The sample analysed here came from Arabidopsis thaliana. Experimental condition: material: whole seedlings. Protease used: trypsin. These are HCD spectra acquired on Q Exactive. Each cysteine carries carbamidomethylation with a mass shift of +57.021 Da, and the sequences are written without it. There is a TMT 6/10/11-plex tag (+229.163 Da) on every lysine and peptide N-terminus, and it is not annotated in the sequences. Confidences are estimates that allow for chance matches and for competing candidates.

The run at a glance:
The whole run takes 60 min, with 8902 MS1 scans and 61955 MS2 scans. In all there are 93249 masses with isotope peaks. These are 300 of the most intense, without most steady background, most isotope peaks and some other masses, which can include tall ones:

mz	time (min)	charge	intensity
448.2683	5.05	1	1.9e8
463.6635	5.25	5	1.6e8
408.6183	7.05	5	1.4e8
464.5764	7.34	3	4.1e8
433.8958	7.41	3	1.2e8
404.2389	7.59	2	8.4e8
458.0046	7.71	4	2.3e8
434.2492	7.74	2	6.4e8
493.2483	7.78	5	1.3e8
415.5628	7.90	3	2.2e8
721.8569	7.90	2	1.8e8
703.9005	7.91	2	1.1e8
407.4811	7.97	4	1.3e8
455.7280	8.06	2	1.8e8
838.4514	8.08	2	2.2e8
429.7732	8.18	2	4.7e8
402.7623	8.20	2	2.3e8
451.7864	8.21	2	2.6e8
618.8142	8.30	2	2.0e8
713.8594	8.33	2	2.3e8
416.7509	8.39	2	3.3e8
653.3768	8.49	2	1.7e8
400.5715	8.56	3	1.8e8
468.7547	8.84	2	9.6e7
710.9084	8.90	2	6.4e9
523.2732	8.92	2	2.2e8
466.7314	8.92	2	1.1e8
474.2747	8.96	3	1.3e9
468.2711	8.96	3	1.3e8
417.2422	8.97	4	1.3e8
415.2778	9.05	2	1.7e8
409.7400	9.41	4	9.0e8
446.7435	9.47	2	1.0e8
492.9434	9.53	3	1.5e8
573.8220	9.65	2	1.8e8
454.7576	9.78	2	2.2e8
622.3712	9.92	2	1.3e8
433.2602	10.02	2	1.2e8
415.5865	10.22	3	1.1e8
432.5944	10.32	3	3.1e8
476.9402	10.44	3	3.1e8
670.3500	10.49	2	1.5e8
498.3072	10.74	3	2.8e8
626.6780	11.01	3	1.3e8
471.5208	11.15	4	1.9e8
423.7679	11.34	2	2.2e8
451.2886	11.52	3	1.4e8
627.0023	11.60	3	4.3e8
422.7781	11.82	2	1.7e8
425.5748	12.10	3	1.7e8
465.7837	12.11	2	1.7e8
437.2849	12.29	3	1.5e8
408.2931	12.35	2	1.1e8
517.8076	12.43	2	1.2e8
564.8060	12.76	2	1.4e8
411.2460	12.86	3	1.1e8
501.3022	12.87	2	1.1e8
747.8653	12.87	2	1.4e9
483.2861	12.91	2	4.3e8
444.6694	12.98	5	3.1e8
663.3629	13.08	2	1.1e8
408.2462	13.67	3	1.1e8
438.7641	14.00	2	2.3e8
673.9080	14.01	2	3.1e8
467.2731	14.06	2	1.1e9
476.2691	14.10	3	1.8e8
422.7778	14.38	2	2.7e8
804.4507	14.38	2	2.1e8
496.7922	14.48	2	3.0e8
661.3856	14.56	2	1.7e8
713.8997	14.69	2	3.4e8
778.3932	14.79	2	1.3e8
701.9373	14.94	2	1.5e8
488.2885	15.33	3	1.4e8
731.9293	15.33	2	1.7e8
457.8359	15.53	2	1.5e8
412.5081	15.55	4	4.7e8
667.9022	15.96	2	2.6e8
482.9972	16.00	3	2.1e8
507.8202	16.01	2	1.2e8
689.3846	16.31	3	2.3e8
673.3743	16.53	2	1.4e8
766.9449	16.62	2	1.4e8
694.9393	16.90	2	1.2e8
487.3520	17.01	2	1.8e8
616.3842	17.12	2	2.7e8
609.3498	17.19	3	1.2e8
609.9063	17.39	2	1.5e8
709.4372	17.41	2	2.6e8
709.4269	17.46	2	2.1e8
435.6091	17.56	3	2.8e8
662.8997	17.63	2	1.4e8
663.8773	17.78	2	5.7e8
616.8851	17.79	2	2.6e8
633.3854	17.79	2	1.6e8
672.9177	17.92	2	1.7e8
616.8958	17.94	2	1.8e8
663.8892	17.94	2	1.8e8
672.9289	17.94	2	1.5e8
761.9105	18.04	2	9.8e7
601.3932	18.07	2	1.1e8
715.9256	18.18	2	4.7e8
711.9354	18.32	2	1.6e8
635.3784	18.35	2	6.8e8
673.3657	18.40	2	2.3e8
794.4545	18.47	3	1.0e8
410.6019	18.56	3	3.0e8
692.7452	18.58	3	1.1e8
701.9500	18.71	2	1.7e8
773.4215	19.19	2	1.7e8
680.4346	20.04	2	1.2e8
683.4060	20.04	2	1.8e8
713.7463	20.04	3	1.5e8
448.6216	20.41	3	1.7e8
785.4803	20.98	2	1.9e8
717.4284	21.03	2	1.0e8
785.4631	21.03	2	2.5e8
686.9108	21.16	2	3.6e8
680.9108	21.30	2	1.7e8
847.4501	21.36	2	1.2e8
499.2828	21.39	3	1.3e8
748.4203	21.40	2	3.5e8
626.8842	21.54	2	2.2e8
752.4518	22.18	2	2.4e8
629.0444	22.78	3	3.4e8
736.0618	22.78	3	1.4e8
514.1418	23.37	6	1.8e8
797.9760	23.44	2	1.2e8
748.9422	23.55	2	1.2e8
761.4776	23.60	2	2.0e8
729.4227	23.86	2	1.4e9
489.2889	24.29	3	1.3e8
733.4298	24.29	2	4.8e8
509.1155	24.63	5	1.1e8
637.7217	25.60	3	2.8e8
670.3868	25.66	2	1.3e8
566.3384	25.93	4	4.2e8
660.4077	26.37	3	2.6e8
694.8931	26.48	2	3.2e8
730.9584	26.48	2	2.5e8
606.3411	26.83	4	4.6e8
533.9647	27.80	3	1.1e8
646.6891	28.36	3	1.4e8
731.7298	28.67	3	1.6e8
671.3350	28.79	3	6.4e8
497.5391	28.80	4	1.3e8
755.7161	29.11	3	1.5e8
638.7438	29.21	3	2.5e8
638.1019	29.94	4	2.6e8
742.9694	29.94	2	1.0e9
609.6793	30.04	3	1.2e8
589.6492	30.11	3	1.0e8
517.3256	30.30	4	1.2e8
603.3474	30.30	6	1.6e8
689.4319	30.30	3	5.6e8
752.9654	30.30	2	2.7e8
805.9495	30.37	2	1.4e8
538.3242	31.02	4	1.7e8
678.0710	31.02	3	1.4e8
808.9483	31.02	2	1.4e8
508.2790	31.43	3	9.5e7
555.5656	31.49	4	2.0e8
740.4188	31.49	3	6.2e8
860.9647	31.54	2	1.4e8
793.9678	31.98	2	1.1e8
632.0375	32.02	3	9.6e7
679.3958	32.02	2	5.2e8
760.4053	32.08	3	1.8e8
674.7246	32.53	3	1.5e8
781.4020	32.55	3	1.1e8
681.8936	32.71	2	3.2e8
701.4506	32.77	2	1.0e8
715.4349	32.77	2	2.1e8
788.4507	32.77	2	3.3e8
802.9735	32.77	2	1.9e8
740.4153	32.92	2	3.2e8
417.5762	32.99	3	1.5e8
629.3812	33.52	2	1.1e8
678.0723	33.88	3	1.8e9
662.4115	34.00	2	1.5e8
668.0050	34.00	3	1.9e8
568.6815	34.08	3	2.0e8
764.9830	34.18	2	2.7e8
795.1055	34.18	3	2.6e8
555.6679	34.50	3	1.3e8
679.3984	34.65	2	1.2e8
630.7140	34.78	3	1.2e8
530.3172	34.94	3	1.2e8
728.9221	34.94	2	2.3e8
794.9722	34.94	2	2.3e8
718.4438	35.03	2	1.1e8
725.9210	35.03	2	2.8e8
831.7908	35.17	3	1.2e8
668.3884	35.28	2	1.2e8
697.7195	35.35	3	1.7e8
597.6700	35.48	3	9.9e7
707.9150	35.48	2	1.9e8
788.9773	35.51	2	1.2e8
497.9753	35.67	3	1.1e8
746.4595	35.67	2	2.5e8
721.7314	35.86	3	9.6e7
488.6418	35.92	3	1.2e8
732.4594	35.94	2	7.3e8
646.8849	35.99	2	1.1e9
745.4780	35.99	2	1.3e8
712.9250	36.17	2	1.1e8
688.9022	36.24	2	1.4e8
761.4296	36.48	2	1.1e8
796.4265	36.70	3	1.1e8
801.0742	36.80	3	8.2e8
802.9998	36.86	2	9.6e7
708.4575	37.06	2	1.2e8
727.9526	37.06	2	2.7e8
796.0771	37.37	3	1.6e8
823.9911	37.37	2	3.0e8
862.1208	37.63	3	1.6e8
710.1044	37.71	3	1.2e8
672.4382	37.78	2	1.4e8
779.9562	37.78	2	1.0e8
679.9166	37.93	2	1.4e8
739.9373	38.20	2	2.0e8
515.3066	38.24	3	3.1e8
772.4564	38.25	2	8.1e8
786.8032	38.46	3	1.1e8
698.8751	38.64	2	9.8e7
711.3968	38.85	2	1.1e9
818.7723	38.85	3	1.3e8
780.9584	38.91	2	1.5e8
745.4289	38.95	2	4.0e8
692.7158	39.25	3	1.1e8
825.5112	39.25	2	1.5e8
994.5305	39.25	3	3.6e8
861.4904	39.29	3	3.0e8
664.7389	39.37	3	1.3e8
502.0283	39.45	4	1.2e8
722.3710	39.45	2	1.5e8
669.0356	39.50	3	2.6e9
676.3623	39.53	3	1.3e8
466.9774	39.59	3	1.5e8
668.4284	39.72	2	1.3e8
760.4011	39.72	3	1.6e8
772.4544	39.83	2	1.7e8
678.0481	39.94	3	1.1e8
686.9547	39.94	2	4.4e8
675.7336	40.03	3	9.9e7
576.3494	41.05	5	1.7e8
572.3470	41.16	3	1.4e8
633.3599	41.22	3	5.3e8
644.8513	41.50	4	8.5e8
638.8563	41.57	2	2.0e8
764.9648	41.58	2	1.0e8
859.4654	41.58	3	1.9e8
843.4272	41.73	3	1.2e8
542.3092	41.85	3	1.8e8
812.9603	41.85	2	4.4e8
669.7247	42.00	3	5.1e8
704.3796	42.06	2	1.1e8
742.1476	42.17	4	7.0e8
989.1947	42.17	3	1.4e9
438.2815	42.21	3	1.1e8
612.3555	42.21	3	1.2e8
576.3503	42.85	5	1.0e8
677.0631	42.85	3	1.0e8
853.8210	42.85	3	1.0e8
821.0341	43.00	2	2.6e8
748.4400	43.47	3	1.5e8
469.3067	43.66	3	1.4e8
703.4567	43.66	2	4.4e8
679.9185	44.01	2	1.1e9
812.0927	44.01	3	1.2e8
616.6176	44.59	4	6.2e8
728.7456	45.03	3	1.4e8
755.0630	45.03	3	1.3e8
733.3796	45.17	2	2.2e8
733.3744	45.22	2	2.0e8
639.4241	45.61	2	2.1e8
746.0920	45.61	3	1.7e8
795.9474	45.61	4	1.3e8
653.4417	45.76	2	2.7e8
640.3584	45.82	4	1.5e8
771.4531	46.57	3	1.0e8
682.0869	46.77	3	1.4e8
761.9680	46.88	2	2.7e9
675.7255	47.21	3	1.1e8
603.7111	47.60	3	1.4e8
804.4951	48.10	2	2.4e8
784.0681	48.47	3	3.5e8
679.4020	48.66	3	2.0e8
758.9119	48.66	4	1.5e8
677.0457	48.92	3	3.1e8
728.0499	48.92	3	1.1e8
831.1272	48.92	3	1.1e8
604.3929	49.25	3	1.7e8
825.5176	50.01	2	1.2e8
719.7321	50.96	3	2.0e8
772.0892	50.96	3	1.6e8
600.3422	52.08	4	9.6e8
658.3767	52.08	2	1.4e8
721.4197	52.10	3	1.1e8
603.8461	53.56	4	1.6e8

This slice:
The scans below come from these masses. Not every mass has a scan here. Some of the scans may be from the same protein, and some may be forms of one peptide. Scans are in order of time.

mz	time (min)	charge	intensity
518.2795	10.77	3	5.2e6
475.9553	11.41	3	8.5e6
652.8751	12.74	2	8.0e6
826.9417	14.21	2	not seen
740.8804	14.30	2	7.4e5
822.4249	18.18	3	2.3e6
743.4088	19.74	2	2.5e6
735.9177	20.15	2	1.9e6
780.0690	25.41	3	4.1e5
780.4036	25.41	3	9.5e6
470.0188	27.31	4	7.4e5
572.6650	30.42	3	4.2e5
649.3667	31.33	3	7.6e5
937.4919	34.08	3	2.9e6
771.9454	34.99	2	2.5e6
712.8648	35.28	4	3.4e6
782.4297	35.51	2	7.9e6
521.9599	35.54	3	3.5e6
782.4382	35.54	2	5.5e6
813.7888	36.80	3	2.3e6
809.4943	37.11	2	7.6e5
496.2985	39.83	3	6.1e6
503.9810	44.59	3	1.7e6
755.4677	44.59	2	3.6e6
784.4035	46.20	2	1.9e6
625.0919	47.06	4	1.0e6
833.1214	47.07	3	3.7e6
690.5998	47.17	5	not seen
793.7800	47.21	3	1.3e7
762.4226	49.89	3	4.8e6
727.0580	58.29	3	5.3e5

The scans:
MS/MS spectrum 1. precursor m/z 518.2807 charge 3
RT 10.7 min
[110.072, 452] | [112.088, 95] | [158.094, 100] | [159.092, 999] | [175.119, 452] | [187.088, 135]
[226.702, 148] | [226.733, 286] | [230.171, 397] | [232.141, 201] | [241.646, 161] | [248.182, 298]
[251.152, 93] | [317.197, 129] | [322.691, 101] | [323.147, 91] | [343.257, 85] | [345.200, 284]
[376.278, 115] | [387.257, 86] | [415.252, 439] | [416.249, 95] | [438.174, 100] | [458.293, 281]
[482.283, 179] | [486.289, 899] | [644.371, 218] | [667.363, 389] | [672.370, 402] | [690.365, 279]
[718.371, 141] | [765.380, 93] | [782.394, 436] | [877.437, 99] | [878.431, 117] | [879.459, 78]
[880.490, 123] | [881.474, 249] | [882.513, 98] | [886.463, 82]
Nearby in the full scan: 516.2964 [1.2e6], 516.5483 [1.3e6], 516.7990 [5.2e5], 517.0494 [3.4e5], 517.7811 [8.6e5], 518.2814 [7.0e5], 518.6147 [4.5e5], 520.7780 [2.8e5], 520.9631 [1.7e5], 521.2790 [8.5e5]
Peak annotations: imm(H) (110.072); imm(R-NH3) (112.088); y1-NH3 (158.094); imm(W) (159.092); y1 (175.119); tag ion (230.171); y2 (232.141); y4^2 (241.646); internal HI (251.152); internal GQH (323.147); a2 (387.257); b2 (415.252); b2 iso1 (416.249); internal N(deam)GQH (438.174); a3 (458.293); y4 (482.283); b3 (486.289); a4 (644.371); y6 (667.363); b4 (672.370); y7 (782.394); b6 (886.463)
Suggested sequence: GQAWVN(deam)GQHIGR [90%]
From: Beta-galactosidase 9 (BGAL9, Q9SCV3)

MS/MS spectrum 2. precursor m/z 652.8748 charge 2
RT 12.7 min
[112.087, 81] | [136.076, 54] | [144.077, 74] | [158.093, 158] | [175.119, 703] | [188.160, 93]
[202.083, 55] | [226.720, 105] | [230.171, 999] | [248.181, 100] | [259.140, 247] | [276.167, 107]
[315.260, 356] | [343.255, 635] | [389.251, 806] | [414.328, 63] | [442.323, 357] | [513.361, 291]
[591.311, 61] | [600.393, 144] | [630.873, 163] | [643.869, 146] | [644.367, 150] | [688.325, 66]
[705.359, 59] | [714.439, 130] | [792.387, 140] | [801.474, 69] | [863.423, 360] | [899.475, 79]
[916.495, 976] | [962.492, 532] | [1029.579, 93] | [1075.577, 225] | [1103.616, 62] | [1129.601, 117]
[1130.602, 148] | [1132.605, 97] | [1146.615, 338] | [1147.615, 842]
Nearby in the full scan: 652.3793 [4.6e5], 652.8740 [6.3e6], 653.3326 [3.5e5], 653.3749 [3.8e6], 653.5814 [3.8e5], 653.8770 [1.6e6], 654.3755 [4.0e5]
Peak annotations: imm(R-NH3) (112.087); y1-NH3 (158.093); y1 (175.119); internal SN (202.083); tag ion (230.171); y2-NH3 (259.140); y2 (276.167); a1 (315.260); b1 (343.255); y3 (389.251); a2 (414.328); b2 (442.323); b3 (513.361); y5 (591.311); b4 (600.393); precursor-H2O^2 (643.869); precursor-NH3^2 (644.367); y6-NH3 (688.325); y6 (705.359); b5 (714.439); y7 (792.387); b6 (801.474); y8 (863.423); b7-NH3 (899.475); b7 (916.495); y9 (962.492); b8 (1029.579)
Suggested sequence: LVASNSDITR [90%]
From: hypothetical protein (At3g62810, A0A384KE42)

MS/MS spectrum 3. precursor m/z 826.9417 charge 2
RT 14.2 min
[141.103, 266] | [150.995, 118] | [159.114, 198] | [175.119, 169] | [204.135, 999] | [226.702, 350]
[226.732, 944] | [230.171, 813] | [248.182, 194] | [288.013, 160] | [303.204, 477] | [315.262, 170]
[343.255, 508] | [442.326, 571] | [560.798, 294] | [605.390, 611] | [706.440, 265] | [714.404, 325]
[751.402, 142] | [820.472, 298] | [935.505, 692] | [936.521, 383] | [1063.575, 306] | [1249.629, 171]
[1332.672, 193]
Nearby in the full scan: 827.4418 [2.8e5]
Peak annotations: no ion series assigned
Suggested sequence: unidentified

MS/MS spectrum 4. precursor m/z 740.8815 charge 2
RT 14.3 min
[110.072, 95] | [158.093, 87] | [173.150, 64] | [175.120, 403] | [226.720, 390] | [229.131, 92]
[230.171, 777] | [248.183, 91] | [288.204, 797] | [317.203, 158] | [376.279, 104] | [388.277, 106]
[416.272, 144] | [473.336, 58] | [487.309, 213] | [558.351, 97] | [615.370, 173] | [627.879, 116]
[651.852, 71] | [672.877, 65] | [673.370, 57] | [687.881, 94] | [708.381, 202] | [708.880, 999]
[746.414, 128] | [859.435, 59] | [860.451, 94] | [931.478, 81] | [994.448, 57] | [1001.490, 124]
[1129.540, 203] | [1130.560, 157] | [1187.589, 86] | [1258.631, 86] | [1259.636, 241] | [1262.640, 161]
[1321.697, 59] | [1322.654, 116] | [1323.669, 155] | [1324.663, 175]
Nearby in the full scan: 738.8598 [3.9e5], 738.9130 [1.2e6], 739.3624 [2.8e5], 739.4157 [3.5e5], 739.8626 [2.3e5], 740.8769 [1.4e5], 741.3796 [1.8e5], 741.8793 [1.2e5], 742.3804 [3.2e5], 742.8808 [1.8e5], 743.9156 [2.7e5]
Peak annotations: y1-NH3 (158.093); y1 (175.120); tag ion (230.171); y2 (288.204); b1 (317.203); a2 (388.277); b2 (416.272); b3 (487.309); b4 (558.351); b5 (615.370); precursor-CH4SO^2 (708.880); b6 (746.414); b7 (860.451); y9 (994.448); y10-CH4SO (1001.490); b10-CH4SO (1129.540); b10-CH4SO iso1 (1130.560)
Suggested sequence: SVAAGMNAM(ox)DLR [99%]
From: Chaperonin CPN60, mitochondrial (CPN60, P29197) (or a close relative)

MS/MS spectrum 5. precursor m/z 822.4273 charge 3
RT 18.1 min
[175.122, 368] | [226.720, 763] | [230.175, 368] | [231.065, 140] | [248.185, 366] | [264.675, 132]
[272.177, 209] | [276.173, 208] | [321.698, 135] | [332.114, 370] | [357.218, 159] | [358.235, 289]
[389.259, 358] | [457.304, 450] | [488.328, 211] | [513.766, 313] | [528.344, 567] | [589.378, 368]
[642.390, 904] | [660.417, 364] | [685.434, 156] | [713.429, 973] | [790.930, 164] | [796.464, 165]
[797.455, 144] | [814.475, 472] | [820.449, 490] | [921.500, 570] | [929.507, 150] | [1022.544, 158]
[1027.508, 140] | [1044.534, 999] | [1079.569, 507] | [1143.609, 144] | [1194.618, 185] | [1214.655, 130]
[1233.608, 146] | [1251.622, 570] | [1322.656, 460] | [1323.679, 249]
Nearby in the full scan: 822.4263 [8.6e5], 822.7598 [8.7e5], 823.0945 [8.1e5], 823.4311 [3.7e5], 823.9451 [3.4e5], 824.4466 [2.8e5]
Peak annotations: y1 (175.122); tag ion (230.175); internal N(deam)D (231.065); y2 (276.173); internal TN(deam)D (332.114); b1 (358.235); y3 (389.259); b2 (457.304); y4 (488.328); b3 (528.344); y5 (589.378); b4 (642.390); y6 (660.417); a5 (685.434); b5 (713.429); b6-H2O (796.464); b6-NH3 (797.455); b6 (814.475); y7 (820.449); y8 (921.500); b7 (929.507); y9 (1022.544); b8-NH3 (1027.508); b8 (1044.534); y10 (1079.569); b9 (1143.609); b10 (1214.655); y12-H2O (1233.608); y12 (1251.622); y13 (1322.656); y13 iso1 (1323.679)
Suggested sequence: QVANATN(deam)DVAGDGTTCATVLTR [98%]
From: Chaperonin CPN60, mitochondrial (CPN60, P29197) (or a close relative)

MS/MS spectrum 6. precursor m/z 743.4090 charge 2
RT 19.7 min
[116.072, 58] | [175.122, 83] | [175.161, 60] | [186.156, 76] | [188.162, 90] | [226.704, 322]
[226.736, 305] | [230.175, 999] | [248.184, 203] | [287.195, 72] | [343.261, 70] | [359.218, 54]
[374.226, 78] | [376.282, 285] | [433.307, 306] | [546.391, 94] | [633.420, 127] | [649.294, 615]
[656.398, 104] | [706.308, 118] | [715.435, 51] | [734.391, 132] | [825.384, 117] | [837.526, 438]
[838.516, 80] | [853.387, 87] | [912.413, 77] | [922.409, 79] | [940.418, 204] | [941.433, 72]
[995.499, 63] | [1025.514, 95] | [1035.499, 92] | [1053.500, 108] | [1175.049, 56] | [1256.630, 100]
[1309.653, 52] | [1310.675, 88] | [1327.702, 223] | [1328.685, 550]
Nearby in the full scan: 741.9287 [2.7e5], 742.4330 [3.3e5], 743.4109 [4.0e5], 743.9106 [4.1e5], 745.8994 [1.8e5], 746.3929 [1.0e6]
Peak annotations: tag ion (230.175); b1 (287.195); b2 (374.226); y1 (376.282); y2 (433.307); y3 (546.391); y4 (633.420); b4 (649.294); b5 (706.308); precursor-H2O^2 (734.391); a6 (825.384); y6 (837.526); y6 iso1 (838.516); b6 (853.387); a7 (912.413); b7-H2O (922.409); b7 (940.418); b7 iso1 (941.433); a8 (1025.514); b8-H2O (1035.499); b8 (1053.500)
Suggested sequence: GSCDGFSIGK [99%]
From: Beta-galactosidase 9 (BGAL9, Q9SCV3)

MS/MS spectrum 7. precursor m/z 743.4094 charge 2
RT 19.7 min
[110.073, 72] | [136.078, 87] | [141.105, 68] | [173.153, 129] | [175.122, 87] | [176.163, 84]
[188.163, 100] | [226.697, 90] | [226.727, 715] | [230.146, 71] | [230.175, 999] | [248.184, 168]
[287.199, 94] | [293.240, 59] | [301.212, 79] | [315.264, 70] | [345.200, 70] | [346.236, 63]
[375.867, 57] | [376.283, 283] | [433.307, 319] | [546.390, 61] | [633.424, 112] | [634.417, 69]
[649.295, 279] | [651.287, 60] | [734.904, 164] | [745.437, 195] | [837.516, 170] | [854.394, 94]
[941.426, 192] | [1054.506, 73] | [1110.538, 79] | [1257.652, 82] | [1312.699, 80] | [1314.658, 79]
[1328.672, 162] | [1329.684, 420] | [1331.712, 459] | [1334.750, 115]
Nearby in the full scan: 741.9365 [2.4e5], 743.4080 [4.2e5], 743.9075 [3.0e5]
The same precursor as scan 6 and at about the same time. Recurring here: that scan's b1, b4, y1, y2, y3, y4 and y6.
Peak annotations: tag ion (230.175); b1 (287.199); a2 (346.236); y1 (376.283); y2 (433.307); y3 (546.390); y4 (633.424); y4 iso1 (634.417); b4 (649.295); precursor-NH3^2 (734.904); y6 (837.516); b9 (1110.538)
Suggested sequence: GSCDGFSIGK [99%]
From: Beta-galactosidase 9 (BGAL9, Q9SCV3)

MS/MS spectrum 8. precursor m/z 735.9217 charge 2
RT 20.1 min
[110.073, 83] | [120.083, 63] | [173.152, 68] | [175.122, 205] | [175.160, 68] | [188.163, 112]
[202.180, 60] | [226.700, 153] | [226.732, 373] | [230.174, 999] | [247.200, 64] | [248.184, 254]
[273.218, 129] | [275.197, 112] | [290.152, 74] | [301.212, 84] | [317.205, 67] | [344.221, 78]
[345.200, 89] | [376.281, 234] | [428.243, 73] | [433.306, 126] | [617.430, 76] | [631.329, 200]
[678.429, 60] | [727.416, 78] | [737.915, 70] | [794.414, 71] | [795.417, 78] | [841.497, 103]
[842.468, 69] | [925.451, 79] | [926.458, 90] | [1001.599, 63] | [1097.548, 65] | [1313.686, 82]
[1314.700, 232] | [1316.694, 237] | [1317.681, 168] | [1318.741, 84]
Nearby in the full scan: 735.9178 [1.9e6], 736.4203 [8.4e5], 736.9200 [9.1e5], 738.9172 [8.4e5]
Peak annotations: tag ion (230.174); b1 (317.205); y1 (376.281); b2-NH3 (428.243); y2 (433.306); b4 (631.329); precursor-NH3^2 (727.416); b5 (794.414); b6 (925.451); b6 iso1 (926.458)
Suggested sequence: SQADYMLGK [99%]
From: Endoglucanase 10 (At1g75680, Q8LCP6) (or a close relative)

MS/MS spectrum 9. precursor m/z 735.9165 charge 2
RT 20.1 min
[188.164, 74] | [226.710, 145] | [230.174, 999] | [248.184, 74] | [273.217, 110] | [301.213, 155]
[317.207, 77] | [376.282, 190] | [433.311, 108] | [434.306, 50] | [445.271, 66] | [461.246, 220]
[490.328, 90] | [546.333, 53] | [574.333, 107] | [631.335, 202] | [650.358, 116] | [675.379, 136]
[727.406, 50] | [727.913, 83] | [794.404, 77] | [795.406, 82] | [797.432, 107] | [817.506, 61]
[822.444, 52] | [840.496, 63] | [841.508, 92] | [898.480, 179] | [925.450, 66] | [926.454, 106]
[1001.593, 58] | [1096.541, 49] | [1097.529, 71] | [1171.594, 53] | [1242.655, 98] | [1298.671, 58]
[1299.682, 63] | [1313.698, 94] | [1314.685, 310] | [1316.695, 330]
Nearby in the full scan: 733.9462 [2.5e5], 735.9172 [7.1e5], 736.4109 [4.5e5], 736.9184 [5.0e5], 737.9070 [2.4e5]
The same precursor as scan 8 and at about the same time. Shared peaks include that scan's b1, b4, b5, b6, y1 and y2.
Peak annotations: tag ion (230.174); b1 (317.207); y1 (376.282); y2 (433.311); b2 (445.271); b4 (631.335); precursor-NH3^2 (727.406); precursor-NH3^2 iso1 (727.913); b5 (794.404); y5 (840.496); b6 (925.450)
Suggested sequence: SQADYMLGK [99%]
From: Endoglucanase 10 (At1g75680, Q8LCP6) (or a close relative)

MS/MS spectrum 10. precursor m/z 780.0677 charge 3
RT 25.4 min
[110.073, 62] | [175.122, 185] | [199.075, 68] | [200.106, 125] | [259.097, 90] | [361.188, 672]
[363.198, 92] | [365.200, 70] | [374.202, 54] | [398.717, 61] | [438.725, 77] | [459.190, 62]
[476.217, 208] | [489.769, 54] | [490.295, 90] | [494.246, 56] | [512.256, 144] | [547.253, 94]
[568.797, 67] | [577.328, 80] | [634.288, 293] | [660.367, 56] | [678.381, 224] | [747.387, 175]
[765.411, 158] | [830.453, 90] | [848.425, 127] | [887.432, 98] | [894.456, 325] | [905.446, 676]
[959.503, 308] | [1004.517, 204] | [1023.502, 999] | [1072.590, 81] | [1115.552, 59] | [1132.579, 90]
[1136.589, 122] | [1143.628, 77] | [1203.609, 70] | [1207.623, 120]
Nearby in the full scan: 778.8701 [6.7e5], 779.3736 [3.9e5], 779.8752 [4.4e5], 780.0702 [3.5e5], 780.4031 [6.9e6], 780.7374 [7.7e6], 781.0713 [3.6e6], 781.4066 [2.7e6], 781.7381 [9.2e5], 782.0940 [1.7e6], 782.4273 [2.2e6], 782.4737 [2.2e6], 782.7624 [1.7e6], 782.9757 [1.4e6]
Peak annotations: y1 (175.122); internal AQ (200.106); internal EE (259.097); y3 (361.188); b2 (490.295); b3 (577.328); b4-H2O (660.367); b4 (678.381); b5 (765.411); b6-CH4SO (830.453); y9-NH3 (887.432); b6 (894.456); b7-CH4SO (959.503); b7 (1023.502); b8-CH4SO (1072.590); b8 (1136.589); b9-CH4SO (1143.628); b9 (1207.623)
Suggested sequence: M(ox)ISTSEEIAQVGTISANGER [99%]
From: Chaperonin CPN60, mitochondrial (CPN60, P29197)

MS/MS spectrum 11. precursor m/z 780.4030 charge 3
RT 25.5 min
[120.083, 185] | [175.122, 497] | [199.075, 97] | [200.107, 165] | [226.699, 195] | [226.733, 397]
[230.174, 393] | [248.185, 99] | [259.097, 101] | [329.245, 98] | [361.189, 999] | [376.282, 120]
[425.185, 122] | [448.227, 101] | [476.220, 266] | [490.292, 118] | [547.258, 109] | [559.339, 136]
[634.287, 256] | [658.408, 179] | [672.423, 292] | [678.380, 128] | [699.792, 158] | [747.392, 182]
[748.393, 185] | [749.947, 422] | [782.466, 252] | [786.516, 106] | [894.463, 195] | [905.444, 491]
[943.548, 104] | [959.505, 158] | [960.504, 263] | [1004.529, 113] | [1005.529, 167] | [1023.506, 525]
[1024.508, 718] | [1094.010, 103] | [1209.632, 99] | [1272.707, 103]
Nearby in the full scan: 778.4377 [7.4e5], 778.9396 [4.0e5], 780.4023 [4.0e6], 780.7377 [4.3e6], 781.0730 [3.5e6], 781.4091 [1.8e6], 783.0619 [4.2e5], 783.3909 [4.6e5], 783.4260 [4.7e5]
Against scan 10, the neutral mass is about 1.01 Da heavier. The peaks in common include scan 10's b2, b4, b6, b7, y1 and y3.
Peak annotations: y1 (175.122); internal AQ (200.107); tag ion (230.174); internal EE (259.097); y3 (361.189); y4 (476.220); b2 (490.292); y5 (547.258); y6 (634.287); b4 (678.380); b6 (894.463); y9 (905.444); b7-CH4SO (959.505); y10 (1004.529); b7 (1023.506)
Suggested sequence: M(ox)ISTSEEIAQVGTISAN(deam)GER [99%]
From: Chaperonin CPN60, mitochondrial (CPN60, P29197)

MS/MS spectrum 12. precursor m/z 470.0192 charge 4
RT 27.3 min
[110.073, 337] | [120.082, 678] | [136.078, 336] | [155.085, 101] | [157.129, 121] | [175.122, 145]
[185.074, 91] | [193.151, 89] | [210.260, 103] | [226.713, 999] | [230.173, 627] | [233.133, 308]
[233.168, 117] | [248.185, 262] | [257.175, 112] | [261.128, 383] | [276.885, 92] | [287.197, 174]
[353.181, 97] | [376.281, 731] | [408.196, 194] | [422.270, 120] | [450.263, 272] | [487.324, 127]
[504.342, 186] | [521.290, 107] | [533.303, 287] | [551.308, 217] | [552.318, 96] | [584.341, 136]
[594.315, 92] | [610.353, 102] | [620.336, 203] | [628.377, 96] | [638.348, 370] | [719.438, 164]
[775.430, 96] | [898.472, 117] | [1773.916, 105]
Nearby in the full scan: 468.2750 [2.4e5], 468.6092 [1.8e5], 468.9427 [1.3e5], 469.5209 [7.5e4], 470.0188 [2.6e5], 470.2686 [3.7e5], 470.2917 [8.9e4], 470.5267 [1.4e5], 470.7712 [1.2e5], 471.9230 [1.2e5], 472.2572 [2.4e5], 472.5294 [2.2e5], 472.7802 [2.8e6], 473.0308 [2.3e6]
Peak annotations: imm(F) (120.082); imm(Y) (136.078); tag ion (230.173); internal PY-CO (233.133); internal PY (261.128); b1 (287.197); y1 (376.281); internal PYF (408.196); a2 (422.270); b2 (450.263); y2-NH3 (487.324); y2 (504.342); internal PYFI (521.290); b3-H2O (533.303); b3 (551.308); b3 iso1 (552.318); a4 (610.353); b4-H2O (620.336); b4 (638.348); y4 (719.438); b6 (898.472)
Suggested sequence: GYTSPYFITNQK [99%]
From: Chaperonin CPN60, mitochondrial (CPN60, P29197)

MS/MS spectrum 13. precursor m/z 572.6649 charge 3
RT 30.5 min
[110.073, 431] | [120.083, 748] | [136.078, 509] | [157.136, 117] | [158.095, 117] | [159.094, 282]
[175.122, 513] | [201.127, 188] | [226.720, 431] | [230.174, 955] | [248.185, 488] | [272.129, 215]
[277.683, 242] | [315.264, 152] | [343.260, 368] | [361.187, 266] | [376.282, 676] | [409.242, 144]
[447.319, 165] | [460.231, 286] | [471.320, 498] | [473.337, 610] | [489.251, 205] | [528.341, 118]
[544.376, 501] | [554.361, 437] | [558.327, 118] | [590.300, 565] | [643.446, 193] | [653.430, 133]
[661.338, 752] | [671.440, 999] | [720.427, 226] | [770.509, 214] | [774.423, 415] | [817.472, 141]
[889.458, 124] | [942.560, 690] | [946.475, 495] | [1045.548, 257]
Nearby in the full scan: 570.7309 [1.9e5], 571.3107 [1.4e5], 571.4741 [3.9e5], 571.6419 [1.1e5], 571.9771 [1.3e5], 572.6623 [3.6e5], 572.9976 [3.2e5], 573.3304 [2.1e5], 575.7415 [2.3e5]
Peak annotations: y1-NH3 (158.095); y1 (175.122); internal TV (201.127); tag ion (230.174); internal VGD (272.129); a1 (315.264); b1 (343.260); y3 (361.187); b2 (471.320); y4 (489.251); a3 (544.376); b3-H2O (554.361); y5 (590.300); a4 (643.446); b4-H2O (653.430); y6 (661.338); b4 (671.440); b5 (770.509); y7 (774.423); y8 (889.458); b7 (942.560); y9 (946.475); y10 (1045.548)
Suggested sequence: IQTVVGDLATQGER [99%]
From: FT-interacting protein 3 (FTIP3, Q9M2R0) (or a close relative)

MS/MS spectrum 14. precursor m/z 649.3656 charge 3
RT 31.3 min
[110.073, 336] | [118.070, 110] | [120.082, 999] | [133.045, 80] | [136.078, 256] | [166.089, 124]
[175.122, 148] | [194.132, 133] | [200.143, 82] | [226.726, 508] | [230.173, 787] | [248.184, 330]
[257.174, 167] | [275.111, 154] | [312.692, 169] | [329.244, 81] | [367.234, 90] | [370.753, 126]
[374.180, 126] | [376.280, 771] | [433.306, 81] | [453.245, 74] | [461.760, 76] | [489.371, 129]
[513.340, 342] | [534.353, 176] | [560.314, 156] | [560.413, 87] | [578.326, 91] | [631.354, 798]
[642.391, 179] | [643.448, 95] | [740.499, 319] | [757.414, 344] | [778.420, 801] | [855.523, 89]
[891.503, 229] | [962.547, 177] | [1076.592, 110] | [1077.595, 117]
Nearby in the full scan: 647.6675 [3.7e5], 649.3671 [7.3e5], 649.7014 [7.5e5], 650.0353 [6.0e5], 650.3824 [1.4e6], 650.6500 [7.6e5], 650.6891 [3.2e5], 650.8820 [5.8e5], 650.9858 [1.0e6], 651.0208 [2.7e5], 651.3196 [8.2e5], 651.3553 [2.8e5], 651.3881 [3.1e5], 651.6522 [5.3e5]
Peak annotations: imm(H) (110.073); imm(F) (120.082); imm(C(cam)) (133.045); tag ion (230.173); y2^2 (257.174); y3-H2O^2 (312.692); b1 (329.244); y1 (376.280); y2 (513.340); b3 (560.314); b4 (631.354); y3 (642.391); y4 (757.414); b5 (778.420); b6 (891.503); b7 (962.547); b8 (1076.592); b8 iso1 (1077.595)
Suggested sequence: VCAAFLANIDEHK [99%]
From: Beta-galactosidase 9 (BGAL9, Q9SCV3)

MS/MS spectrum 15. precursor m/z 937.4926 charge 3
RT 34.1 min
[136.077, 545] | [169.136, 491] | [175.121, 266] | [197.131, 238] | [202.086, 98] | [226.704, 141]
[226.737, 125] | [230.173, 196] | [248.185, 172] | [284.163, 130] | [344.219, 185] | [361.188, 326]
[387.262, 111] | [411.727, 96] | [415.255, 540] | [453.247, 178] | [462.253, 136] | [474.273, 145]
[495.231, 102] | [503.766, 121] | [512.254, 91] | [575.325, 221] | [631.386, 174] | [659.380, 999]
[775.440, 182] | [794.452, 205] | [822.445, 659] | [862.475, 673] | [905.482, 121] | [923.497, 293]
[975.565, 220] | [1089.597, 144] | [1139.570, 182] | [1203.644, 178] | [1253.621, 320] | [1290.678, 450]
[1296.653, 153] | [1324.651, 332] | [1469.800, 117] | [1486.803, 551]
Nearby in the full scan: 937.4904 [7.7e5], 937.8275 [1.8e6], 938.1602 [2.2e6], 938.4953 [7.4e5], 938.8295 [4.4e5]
Peak annotations: y1 (175.121); tag ion (230.173); y5^2 (453.247); y13^2 (794.452); y5 (905.482); y7 (1089.597); y9 (1203.644); a11 (1296.653); b11 (1324.651); y12-NH3 (1469.800); y12 (1486.803)
Suggested sequence: SLCVSASSSDTLVAGGSPKEDER [80%] or something else [20%]
From: COP9 signalosome complex subunit 3 (AT9943_LOCUS19111, A0A7G2FEI6), if the peptide is right

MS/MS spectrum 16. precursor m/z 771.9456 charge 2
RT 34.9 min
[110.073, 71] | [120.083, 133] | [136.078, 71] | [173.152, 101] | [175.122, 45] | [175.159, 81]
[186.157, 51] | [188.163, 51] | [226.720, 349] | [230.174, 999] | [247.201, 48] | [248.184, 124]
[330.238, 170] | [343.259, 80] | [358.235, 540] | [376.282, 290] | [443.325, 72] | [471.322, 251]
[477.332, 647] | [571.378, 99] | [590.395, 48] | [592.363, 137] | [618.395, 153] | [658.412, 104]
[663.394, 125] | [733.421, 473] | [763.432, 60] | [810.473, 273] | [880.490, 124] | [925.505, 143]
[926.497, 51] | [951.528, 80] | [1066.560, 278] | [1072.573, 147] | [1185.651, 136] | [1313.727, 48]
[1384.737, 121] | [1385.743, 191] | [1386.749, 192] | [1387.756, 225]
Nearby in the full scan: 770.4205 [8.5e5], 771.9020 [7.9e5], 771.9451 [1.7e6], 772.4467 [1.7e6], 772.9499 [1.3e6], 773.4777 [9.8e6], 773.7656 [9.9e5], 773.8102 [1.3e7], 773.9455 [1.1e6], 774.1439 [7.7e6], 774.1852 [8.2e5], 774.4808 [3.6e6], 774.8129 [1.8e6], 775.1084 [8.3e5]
Peak annotations: imm(F) (120.083); tag ion (230.174); a1 (330.238); b1 (358.235); y1 (376.282); a2 (443.325); b2 (471.322); y2 (477.332); a3 (590.395); y3 (592.363); b3 (618.395); y4 (663.394); b4 (733.421); precursor-NH3^2 (763.432); y5 (810.473); b5 (880.490); y6 (925.505); y6 iso1 (926.497); b6 (951.528); b7 (1066.560); y7 (1072.573); y8 (1185.651)
Suggested sequence: QLFDFADTK [99%]
From: Endoglucanase 10 (At1g75680, Q8LCP6) (or a close relative)

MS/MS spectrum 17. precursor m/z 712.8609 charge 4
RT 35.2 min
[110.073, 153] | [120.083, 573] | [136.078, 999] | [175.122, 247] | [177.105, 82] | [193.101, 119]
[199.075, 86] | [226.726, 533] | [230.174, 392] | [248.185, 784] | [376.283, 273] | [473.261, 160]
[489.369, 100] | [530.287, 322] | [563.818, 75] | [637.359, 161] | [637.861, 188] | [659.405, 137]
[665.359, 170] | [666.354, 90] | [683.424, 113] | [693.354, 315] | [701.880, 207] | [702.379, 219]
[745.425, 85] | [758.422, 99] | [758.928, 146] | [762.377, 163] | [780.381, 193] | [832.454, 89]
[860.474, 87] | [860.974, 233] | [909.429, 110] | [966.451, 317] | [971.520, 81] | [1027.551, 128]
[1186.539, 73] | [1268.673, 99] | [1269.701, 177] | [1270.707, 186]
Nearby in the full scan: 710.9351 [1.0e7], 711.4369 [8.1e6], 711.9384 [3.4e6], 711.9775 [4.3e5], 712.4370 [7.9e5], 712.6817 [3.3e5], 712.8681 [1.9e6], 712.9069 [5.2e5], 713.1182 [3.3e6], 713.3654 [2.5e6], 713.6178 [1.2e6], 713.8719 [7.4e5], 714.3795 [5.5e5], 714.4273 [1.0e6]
Peak annotations: no ion series assigned
Suggested sequence: not identified

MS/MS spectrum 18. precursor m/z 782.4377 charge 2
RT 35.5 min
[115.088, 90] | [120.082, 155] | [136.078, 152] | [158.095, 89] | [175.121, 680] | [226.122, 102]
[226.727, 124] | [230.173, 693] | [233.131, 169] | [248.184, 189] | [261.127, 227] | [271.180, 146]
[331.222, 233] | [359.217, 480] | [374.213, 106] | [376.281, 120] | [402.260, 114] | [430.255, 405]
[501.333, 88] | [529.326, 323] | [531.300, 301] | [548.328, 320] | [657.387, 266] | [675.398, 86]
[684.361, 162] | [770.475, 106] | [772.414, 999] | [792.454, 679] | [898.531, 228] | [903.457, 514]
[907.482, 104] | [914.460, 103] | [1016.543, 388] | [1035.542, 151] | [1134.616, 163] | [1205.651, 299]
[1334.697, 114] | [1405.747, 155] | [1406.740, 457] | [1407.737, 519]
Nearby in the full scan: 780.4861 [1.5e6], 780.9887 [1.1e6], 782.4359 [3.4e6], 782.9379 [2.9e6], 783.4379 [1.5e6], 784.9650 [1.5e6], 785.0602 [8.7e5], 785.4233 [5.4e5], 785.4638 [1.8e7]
Peak annotations: imm(Y) (136.078); y1-NH3 (158.095); y1 (175.121); tag ion (230.173); internal PY-CO (233.131); internal PY (261.127); y2-NH3 (271.180); a1 (331.222); b1 (359.217); internal LPY (374.213); a2 (402.260); b2 (430.255); a3 (501.333); b3 (529.326); y4-NH3 (531.300); y4 (548.328); b4 (657.387); b5 (772.414); y6 (792.454); b6 (903.457); y7 (907.482); b7 (1016.543); y8 (1035.542); y9 (1134.616); y10 (1205.651)
Suggested sequence: EAVQDMLPYLR [99%]
From: COP9 signalosome complex subunit 3 (AT9943_LOCUS19111, A0A7G2FEI6)

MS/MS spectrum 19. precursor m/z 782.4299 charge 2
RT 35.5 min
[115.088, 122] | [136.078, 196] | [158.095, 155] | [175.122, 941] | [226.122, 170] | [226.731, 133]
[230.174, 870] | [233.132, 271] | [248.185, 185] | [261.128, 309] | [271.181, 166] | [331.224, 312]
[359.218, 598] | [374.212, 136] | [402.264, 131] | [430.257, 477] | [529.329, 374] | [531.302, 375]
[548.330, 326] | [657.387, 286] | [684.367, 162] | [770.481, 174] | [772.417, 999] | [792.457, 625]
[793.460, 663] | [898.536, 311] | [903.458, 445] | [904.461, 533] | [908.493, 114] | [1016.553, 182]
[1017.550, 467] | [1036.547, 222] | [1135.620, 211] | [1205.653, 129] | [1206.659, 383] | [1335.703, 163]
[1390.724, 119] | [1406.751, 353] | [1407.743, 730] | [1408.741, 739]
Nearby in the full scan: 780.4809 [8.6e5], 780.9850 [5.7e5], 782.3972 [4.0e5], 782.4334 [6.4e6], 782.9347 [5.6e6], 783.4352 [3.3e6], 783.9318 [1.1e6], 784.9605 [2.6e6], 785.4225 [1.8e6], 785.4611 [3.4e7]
The same precursor as scan 18 and at about the same time. Shared peaks include scan 18's b4, b5, b6, b7, y1, y4, y6 and y10.
Peak annotations: imm(Y) (136.078); y1-NH3 (158.095); y1 (175.122); tag ion (230.174); internal PY-CO (233.132); internal PY (261.128); y2-NH3 (271.181); a1 (331.224); b1 (359.218); internal LPY (374.212); a2 (402.264); b2 (430.257); b3 (529.329); y4-NH3 (531.302); y4 (548.330); b4 (657.387); b5 (772.417); y6 (792.457); b6 (903.458); b7 (1016.553); y10 (1205.653)
Suggested sequence: EAVQDMLPYLR [99%]
From: COP9 signalosome complex subunit 3 (AT9943_LOCUS19111, A0A7G2FEI6)

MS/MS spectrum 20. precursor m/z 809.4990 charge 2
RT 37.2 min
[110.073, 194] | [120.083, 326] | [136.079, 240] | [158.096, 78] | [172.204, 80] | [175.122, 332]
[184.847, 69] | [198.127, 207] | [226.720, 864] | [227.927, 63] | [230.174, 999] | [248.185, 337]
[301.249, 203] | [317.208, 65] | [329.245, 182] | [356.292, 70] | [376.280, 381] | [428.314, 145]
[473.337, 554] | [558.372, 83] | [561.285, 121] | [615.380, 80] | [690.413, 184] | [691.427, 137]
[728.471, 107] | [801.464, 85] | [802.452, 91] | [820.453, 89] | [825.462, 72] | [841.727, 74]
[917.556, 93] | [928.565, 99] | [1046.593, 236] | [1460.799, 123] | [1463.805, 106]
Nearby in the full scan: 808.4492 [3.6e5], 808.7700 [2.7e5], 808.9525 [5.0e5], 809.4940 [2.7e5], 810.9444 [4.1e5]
Peak annotations: imm(F) (120.083); tag ion (230.174); a1 (301.249); b1 (329.245); y1 (376.280); b2 (428.314); y2 (473.337); b4 (690.413); b4 iso1 (691.427); b6 (917.556); b7 (1046.593)
Suggested sequence: VVFDLNEVPK [98%]
From: FT-interacting protein 3 (FTIP3, Q9M2R0)

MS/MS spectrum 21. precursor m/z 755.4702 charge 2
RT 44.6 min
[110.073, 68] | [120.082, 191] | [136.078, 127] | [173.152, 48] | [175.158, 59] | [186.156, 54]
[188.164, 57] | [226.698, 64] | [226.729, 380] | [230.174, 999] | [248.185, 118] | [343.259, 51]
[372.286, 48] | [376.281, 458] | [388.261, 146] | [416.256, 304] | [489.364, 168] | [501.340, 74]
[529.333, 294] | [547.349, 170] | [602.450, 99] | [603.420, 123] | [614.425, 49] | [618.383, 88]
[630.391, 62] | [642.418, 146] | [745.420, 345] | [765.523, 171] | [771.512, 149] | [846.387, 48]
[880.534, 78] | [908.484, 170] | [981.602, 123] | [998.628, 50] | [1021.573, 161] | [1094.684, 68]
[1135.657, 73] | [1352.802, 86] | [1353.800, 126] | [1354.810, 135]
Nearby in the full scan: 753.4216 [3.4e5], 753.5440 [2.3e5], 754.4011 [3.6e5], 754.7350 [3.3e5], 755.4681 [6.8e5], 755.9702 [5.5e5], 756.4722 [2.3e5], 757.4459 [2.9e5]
Peak annotations: imm(Y) (136.078); tag ion (230.174); y1 (376.281); a1 (388.261); b1 (416.256); y2 (489.364); a2 (501.340); y3 (602.450); b3 (630.391); b4 (745.420); y4 (765.523); b5 (908.484); y6 (981.602); b6 (1021.573); y7 (1094.684)
Suggested sequence: WITDYLIK [99%]
From: Endoglucanase 10 (At1g75680, Q8LCP6)

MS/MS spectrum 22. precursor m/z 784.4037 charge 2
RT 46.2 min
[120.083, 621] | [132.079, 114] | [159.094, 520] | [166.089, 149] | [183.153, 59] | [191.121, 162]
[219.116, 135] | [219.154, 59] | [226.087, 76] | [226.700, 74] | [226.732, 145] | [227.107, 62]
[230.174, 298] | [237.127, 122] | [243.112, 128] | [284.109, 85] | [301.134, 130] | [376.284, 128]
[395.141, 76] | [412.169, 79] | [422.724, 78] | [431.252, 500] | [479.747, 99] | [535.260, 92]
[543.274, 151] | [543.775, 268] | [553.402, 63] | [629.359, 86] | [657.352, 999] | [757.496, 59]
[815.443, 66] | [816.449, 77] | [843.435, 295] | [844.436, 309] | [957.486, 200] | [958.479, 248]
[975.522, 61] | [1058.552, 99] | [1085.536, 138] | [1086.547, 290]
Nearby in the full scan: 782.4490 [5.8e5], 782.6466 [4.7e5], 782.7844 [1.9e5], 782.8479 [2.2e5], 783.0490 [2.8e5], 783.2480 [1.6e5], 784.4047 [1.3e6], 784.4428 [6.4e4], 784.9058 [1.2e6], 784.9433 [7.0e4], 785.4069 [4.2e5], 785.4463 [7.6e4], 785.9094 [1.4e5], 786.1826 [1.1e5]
Peak annotations: imm(F) (120.083); imm(W) (159.094); y1 (166.089); y2-H2O (219.116); internal PE (227.107); tag ion (230.174); y2 (237.127); internal NQ (243.112); internal WN (301.134); b2 (431.252); a4 (629.359); b4 (657.352); a5 (815.443); b5 (843.435); b5 iso1 (844.436); b6 (957.486); b7 (1085.536)
Suggested sequence: SNPEWNQVFAF [99%]
From: FT-interacting protein 3 (FTIP3, Q9M2R0) (or a close relative)

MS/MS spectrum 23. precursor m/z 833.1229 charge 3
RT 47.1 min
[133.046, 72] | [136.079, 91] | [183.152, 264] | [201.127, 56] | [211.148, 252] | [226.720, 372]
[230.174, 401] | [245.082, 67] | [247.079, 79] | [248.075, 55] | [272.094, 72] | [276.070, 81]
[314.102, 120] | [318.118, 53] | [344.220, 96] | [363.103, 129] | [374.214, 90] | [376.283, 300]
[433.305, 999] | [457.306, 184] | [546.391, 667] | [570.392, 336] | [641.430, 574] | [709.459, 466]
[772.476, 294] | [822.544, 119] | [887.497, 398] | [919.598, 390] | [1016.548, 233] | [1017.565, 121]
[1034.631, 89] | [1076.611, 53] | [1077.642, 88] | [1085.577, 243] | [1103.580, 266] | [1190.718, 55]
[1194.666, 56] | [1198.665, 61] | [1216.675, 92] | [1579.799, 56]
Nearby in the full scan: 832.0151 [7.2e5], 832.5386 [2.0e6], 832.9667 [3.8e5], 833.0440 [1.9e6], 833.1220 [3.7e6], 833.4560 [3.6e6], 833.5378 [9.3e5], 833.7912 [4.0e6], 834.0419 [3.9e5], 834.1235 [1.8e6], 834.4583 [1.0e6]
Peak annotations: imm(C(cam)) (133.046); imm(Y) (136.079); internal PL-CO (183.152); internal SL (201.127); internal PL (211.148); tag ion (230.174); internal DE (245.082); internal MD (247.079); internal SC (248.075); internal CD (276.070); internal AMD (318.118); b1 (344.220); internal SCD (363.103); internal PLY (374.214); y1 (376.283); y2 (433.305); b2 (457.306); y3 (546.391); b3 (570.392); b4 (641.430); y4 (709.459); b5 (772.476); y5 (822.544); b6 (887.497); y6 (919.598); b7 (1016.548); b7 iso1 (1017.565); y7 (1034.631); b8-H2O (1085.577); b8 (1103.580); y8 (1194.666); b9-H2O (1198.665); b9 (1216.675)
Suggested sequence: NLLAMDESLSCDPLYLGK [99%]
From: COP9 signalosome complex subunit 3 (AT9943_LOCUS19111, A0A7G2FEI6)

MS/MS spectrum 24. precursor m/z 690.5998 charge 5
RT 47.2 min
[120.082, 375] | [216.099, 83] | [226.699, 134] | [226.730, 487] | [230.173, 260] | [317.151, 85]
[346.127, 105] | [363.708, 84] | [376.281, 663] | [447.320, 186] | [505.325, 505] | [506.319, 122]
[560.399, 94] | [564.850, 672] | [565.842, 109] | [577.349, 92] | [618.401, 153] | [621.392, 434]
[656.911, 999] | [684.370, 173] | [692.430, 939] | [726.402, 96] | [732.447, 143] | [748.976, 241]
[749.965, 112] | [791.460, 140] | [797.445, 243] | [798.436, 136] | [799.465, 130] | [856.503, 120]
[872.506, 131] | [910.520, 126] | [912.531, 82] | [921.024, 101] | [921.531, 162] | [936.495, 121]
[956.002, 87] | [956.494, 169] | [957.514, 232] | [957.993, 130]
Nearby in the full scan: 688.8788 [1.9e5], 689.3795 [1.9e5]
Peak annotations: internal TGG (216.099); tag ion (230.173); internal TDE (346.127); y1 (376.281); y2 (505.325); y2 iso1 (506.319); b6^2 (564.850); y3 (618.401); b7^2 (621.392); b8^2 (656.911); b9^2 (692.430); y4 (732.447); b10^2 (748.976); b13^2 (856.503); y6-CH4SO (872.506); b14-NH3^2 (912.531); b14^2 (921.024); b14^2 iso1 (921.531); y6 (936.495)
Suggested sequence: KANLQDLAALTGGEVITDELGM(ox)NLEK via the M+2 peak [99%]
From: Chaperonin CPN60, mitochondrial (CPN60, P29197)

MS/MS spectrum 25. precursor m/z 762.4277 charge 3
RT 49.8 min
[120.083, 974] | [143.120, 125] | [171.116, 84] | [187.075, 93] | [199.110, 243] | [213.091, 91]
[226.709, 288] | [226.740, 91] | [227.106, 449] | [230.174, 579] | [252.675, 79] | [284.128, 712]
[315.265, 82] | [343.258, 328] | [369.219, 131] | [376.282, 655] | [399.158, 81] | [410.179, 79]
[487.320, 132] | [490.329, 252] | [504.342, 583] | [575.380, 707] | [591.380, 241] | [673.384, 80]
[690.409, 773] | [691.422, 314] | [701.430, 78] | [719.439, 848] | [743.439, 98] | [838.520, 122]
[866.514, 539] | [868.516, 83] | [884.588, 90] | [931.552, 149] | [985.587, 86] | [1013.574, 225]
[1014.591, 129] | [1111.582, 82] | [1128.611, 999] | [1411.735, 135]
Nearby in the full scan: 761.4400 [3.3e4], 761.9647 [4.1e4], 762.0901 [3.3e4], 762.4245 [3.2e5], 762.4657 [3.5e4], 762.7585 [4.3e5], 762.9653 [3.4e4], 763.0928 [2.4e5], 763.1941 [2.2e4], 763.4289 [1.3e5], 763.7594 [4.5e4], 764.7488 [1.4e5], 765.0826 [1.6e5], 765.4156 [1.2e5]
Peak annotations: imm(F) (120.083); internal GI-CO (143.120); internal GI (171.116); internal EG (187.075); internal PE-CO (199.110); internal DP (213.091); internal PE (227.106); tag ion (230.174); y2^2 (252.675); internal PEG (284.128); a1 (315.265); b1 (343.258); y1 (376.282); internal DPEG (399.158); internal FFD (410.179); y2-NH3 (487.320); b2 (490.329); y2 (504.342); y3 (575.380); b3 (591.380); y4-NH3 (673.384); y4 (690.409); y4 iso1 (691.422); b4-H2O (701.430); b4 (719.439); a5 (838.520); b5 (866.514); y7 (931.552); a6 (985.587); b6 (1013.574); b6 iso1 (1014.591); b7-NH3 (1111.582); b7 (1128.611); b10 (1411.735)
Suggested sequence: IFTQFFDPEGIAN(deam)AQK [99%]
From: hypothetical protein (AT9943_LOCUS2847, A0A7G2DZ50)

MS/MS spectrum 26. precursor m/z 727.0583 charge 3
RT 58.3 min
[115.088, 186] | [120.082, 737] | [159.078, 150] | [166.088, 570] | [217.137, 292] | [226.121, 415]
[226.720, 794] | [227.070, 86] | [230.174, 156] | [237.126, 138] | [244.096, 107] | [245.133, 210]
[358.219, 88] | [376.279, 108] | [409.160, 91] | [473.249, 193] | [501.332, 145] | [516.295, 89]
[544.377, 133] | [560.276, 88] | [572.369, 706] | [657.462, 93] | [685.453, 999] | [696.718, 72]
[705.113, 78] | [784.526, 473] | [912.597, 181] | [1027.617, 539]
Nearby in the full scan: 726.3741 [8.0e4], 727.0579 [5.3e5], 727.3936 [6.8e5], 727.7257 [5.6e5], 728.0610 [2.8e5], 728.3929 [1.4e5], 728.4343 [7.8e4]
Peak annotations: no ion series assigned
Suggested sequence: no reliable match

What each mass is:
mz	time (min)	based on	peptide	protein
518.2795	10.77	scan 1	GQAWVN(deam)GQHIGR	BGAL9
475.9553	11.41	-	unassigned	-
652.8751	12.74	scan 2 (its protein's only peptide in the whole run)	LVASNSDITR	hypothetical protein (A0A384KE42) (rests on one peptide)
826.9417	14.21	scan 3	unassigned	-
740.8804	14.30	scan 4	SVAAGMNAM(ox)DLR	CPN60 (or a close relative)
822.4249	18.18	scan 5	QVANATN(deam)DVAGDGTTCATVLTR	CPN60 (or a close relative)
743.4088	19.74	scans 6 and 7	GSCDGFSIGK	BGAL9
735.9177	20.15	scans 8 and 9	SQADYMLGK	At1g75680 (or a close relative)
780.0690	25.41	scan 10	M(ox)ISTSEEIAQVGTISANGER	CPN60
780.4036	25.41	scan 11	M(ox)ISTSEEIAQVGTISAN(deam)GER	CPN60
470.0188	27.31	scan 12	GYTSPYFITNQK	CPN60
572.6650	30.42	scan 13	IQTVVGDLATQGER	FTIP3 (or a close relative)
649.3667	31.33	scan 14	VCAAFLANIDEHK	BGAL9
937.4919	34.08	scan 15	SLCVSASSSDTLVAGGSPKEDER (uncertain)	COP9 signalosome complex subunit 3 (A0A7G2FEI6), if the peptide is right
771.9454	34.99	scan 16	QLFDFADTK	At1g75680 (or a close relative)
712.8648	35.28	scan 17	unassigned	-
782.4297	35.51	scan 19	EAVQDMLPYLR	COP9 signalosome complex subunit 3 (A0A7G2FEI6)
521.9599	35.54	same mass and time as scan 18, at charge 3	EAVQDMLPYLR	COP9 signalosome complex subunit 3 (A0A7G2FEI6)
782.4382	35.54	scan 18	EAVQDMLPYLR	COP9 signalosome complex subunit 3 (A0A7G2FEI6)
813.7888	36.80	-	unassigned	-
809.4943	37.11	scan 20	VVFDLNEVPK	FTIP3
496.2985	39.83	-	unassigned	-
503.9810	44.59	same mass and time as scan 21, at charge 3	WITDYLIK	At1g75680
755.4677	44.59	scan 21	WITDYLIK	At1g75680
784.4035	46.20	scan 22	SNPEWNQVFAF	FTIP3 (or a close relative)
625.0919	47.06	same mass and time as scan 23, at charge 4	NLLAMDESLSCDPLYLGK	COP9 signalosome complex subunit 3 (A0A7G2FEI6)
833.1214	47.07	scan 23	NLLAMDESLSCDPLYLGK	COP9 signalosome complex subunit 3 (A0A7G2FEI6)
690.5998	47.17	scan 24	KANLQDLAALTGGEVITDELGM(ox)NLEK via the M+2 peak	CPN60
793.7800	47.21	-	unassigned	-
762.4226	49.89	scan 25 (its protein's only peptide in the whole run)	IFTQFFDPEGIAN(deam)AQK	hypothetical protein (A0A7G2DZ50) (rests on one peptide)
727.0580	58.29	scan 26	unassigned	-

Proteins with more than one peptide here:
- Scans 1, 6, 7 and 14: 3 peptides of Beta-galactosidase 9 (BGAL9, Q9SCV3). These scans cover residues 387-399, 677-688 and 820-829 of its 887 residues.
- Scans 4, 5, 10, 11, 12 and 24: 5 peptides of Chaperonin CPN60, mitochondrial (CPN60, P29197). These scans cover residues 106-127, 136-147, 167-186, 228-239 and 316-341 of its 577 residues. 2 of the peptides could also come from a close relative.
- Scans 8, 9, 16 and 21: 3 peptides of Endoglucanase 10 (At1g75680, Q8LCP6). These scans cover residues 150-157, 235-243 and 414-422 of its 525 residues. 2 of the peptides could also come from a close relative.
- Scans 13, 20 and 22: 3 peptides of FT-interacting protein 3 (FTIP3, Q9M2R0). These scans cover residues 82-92, 120-129 and 688-701 of its 773 residues. 2 of the peptides could also come from a close relative.
- Scans 18, 19 and 23: 2 peptides of COP9 signalosome complex subunit 3 (AT9943_LOCUS19111, A0A7G2FEI6). These scans cover residues 389-406 and 800-810 of its 921 residues. Scan 15 may belong here too.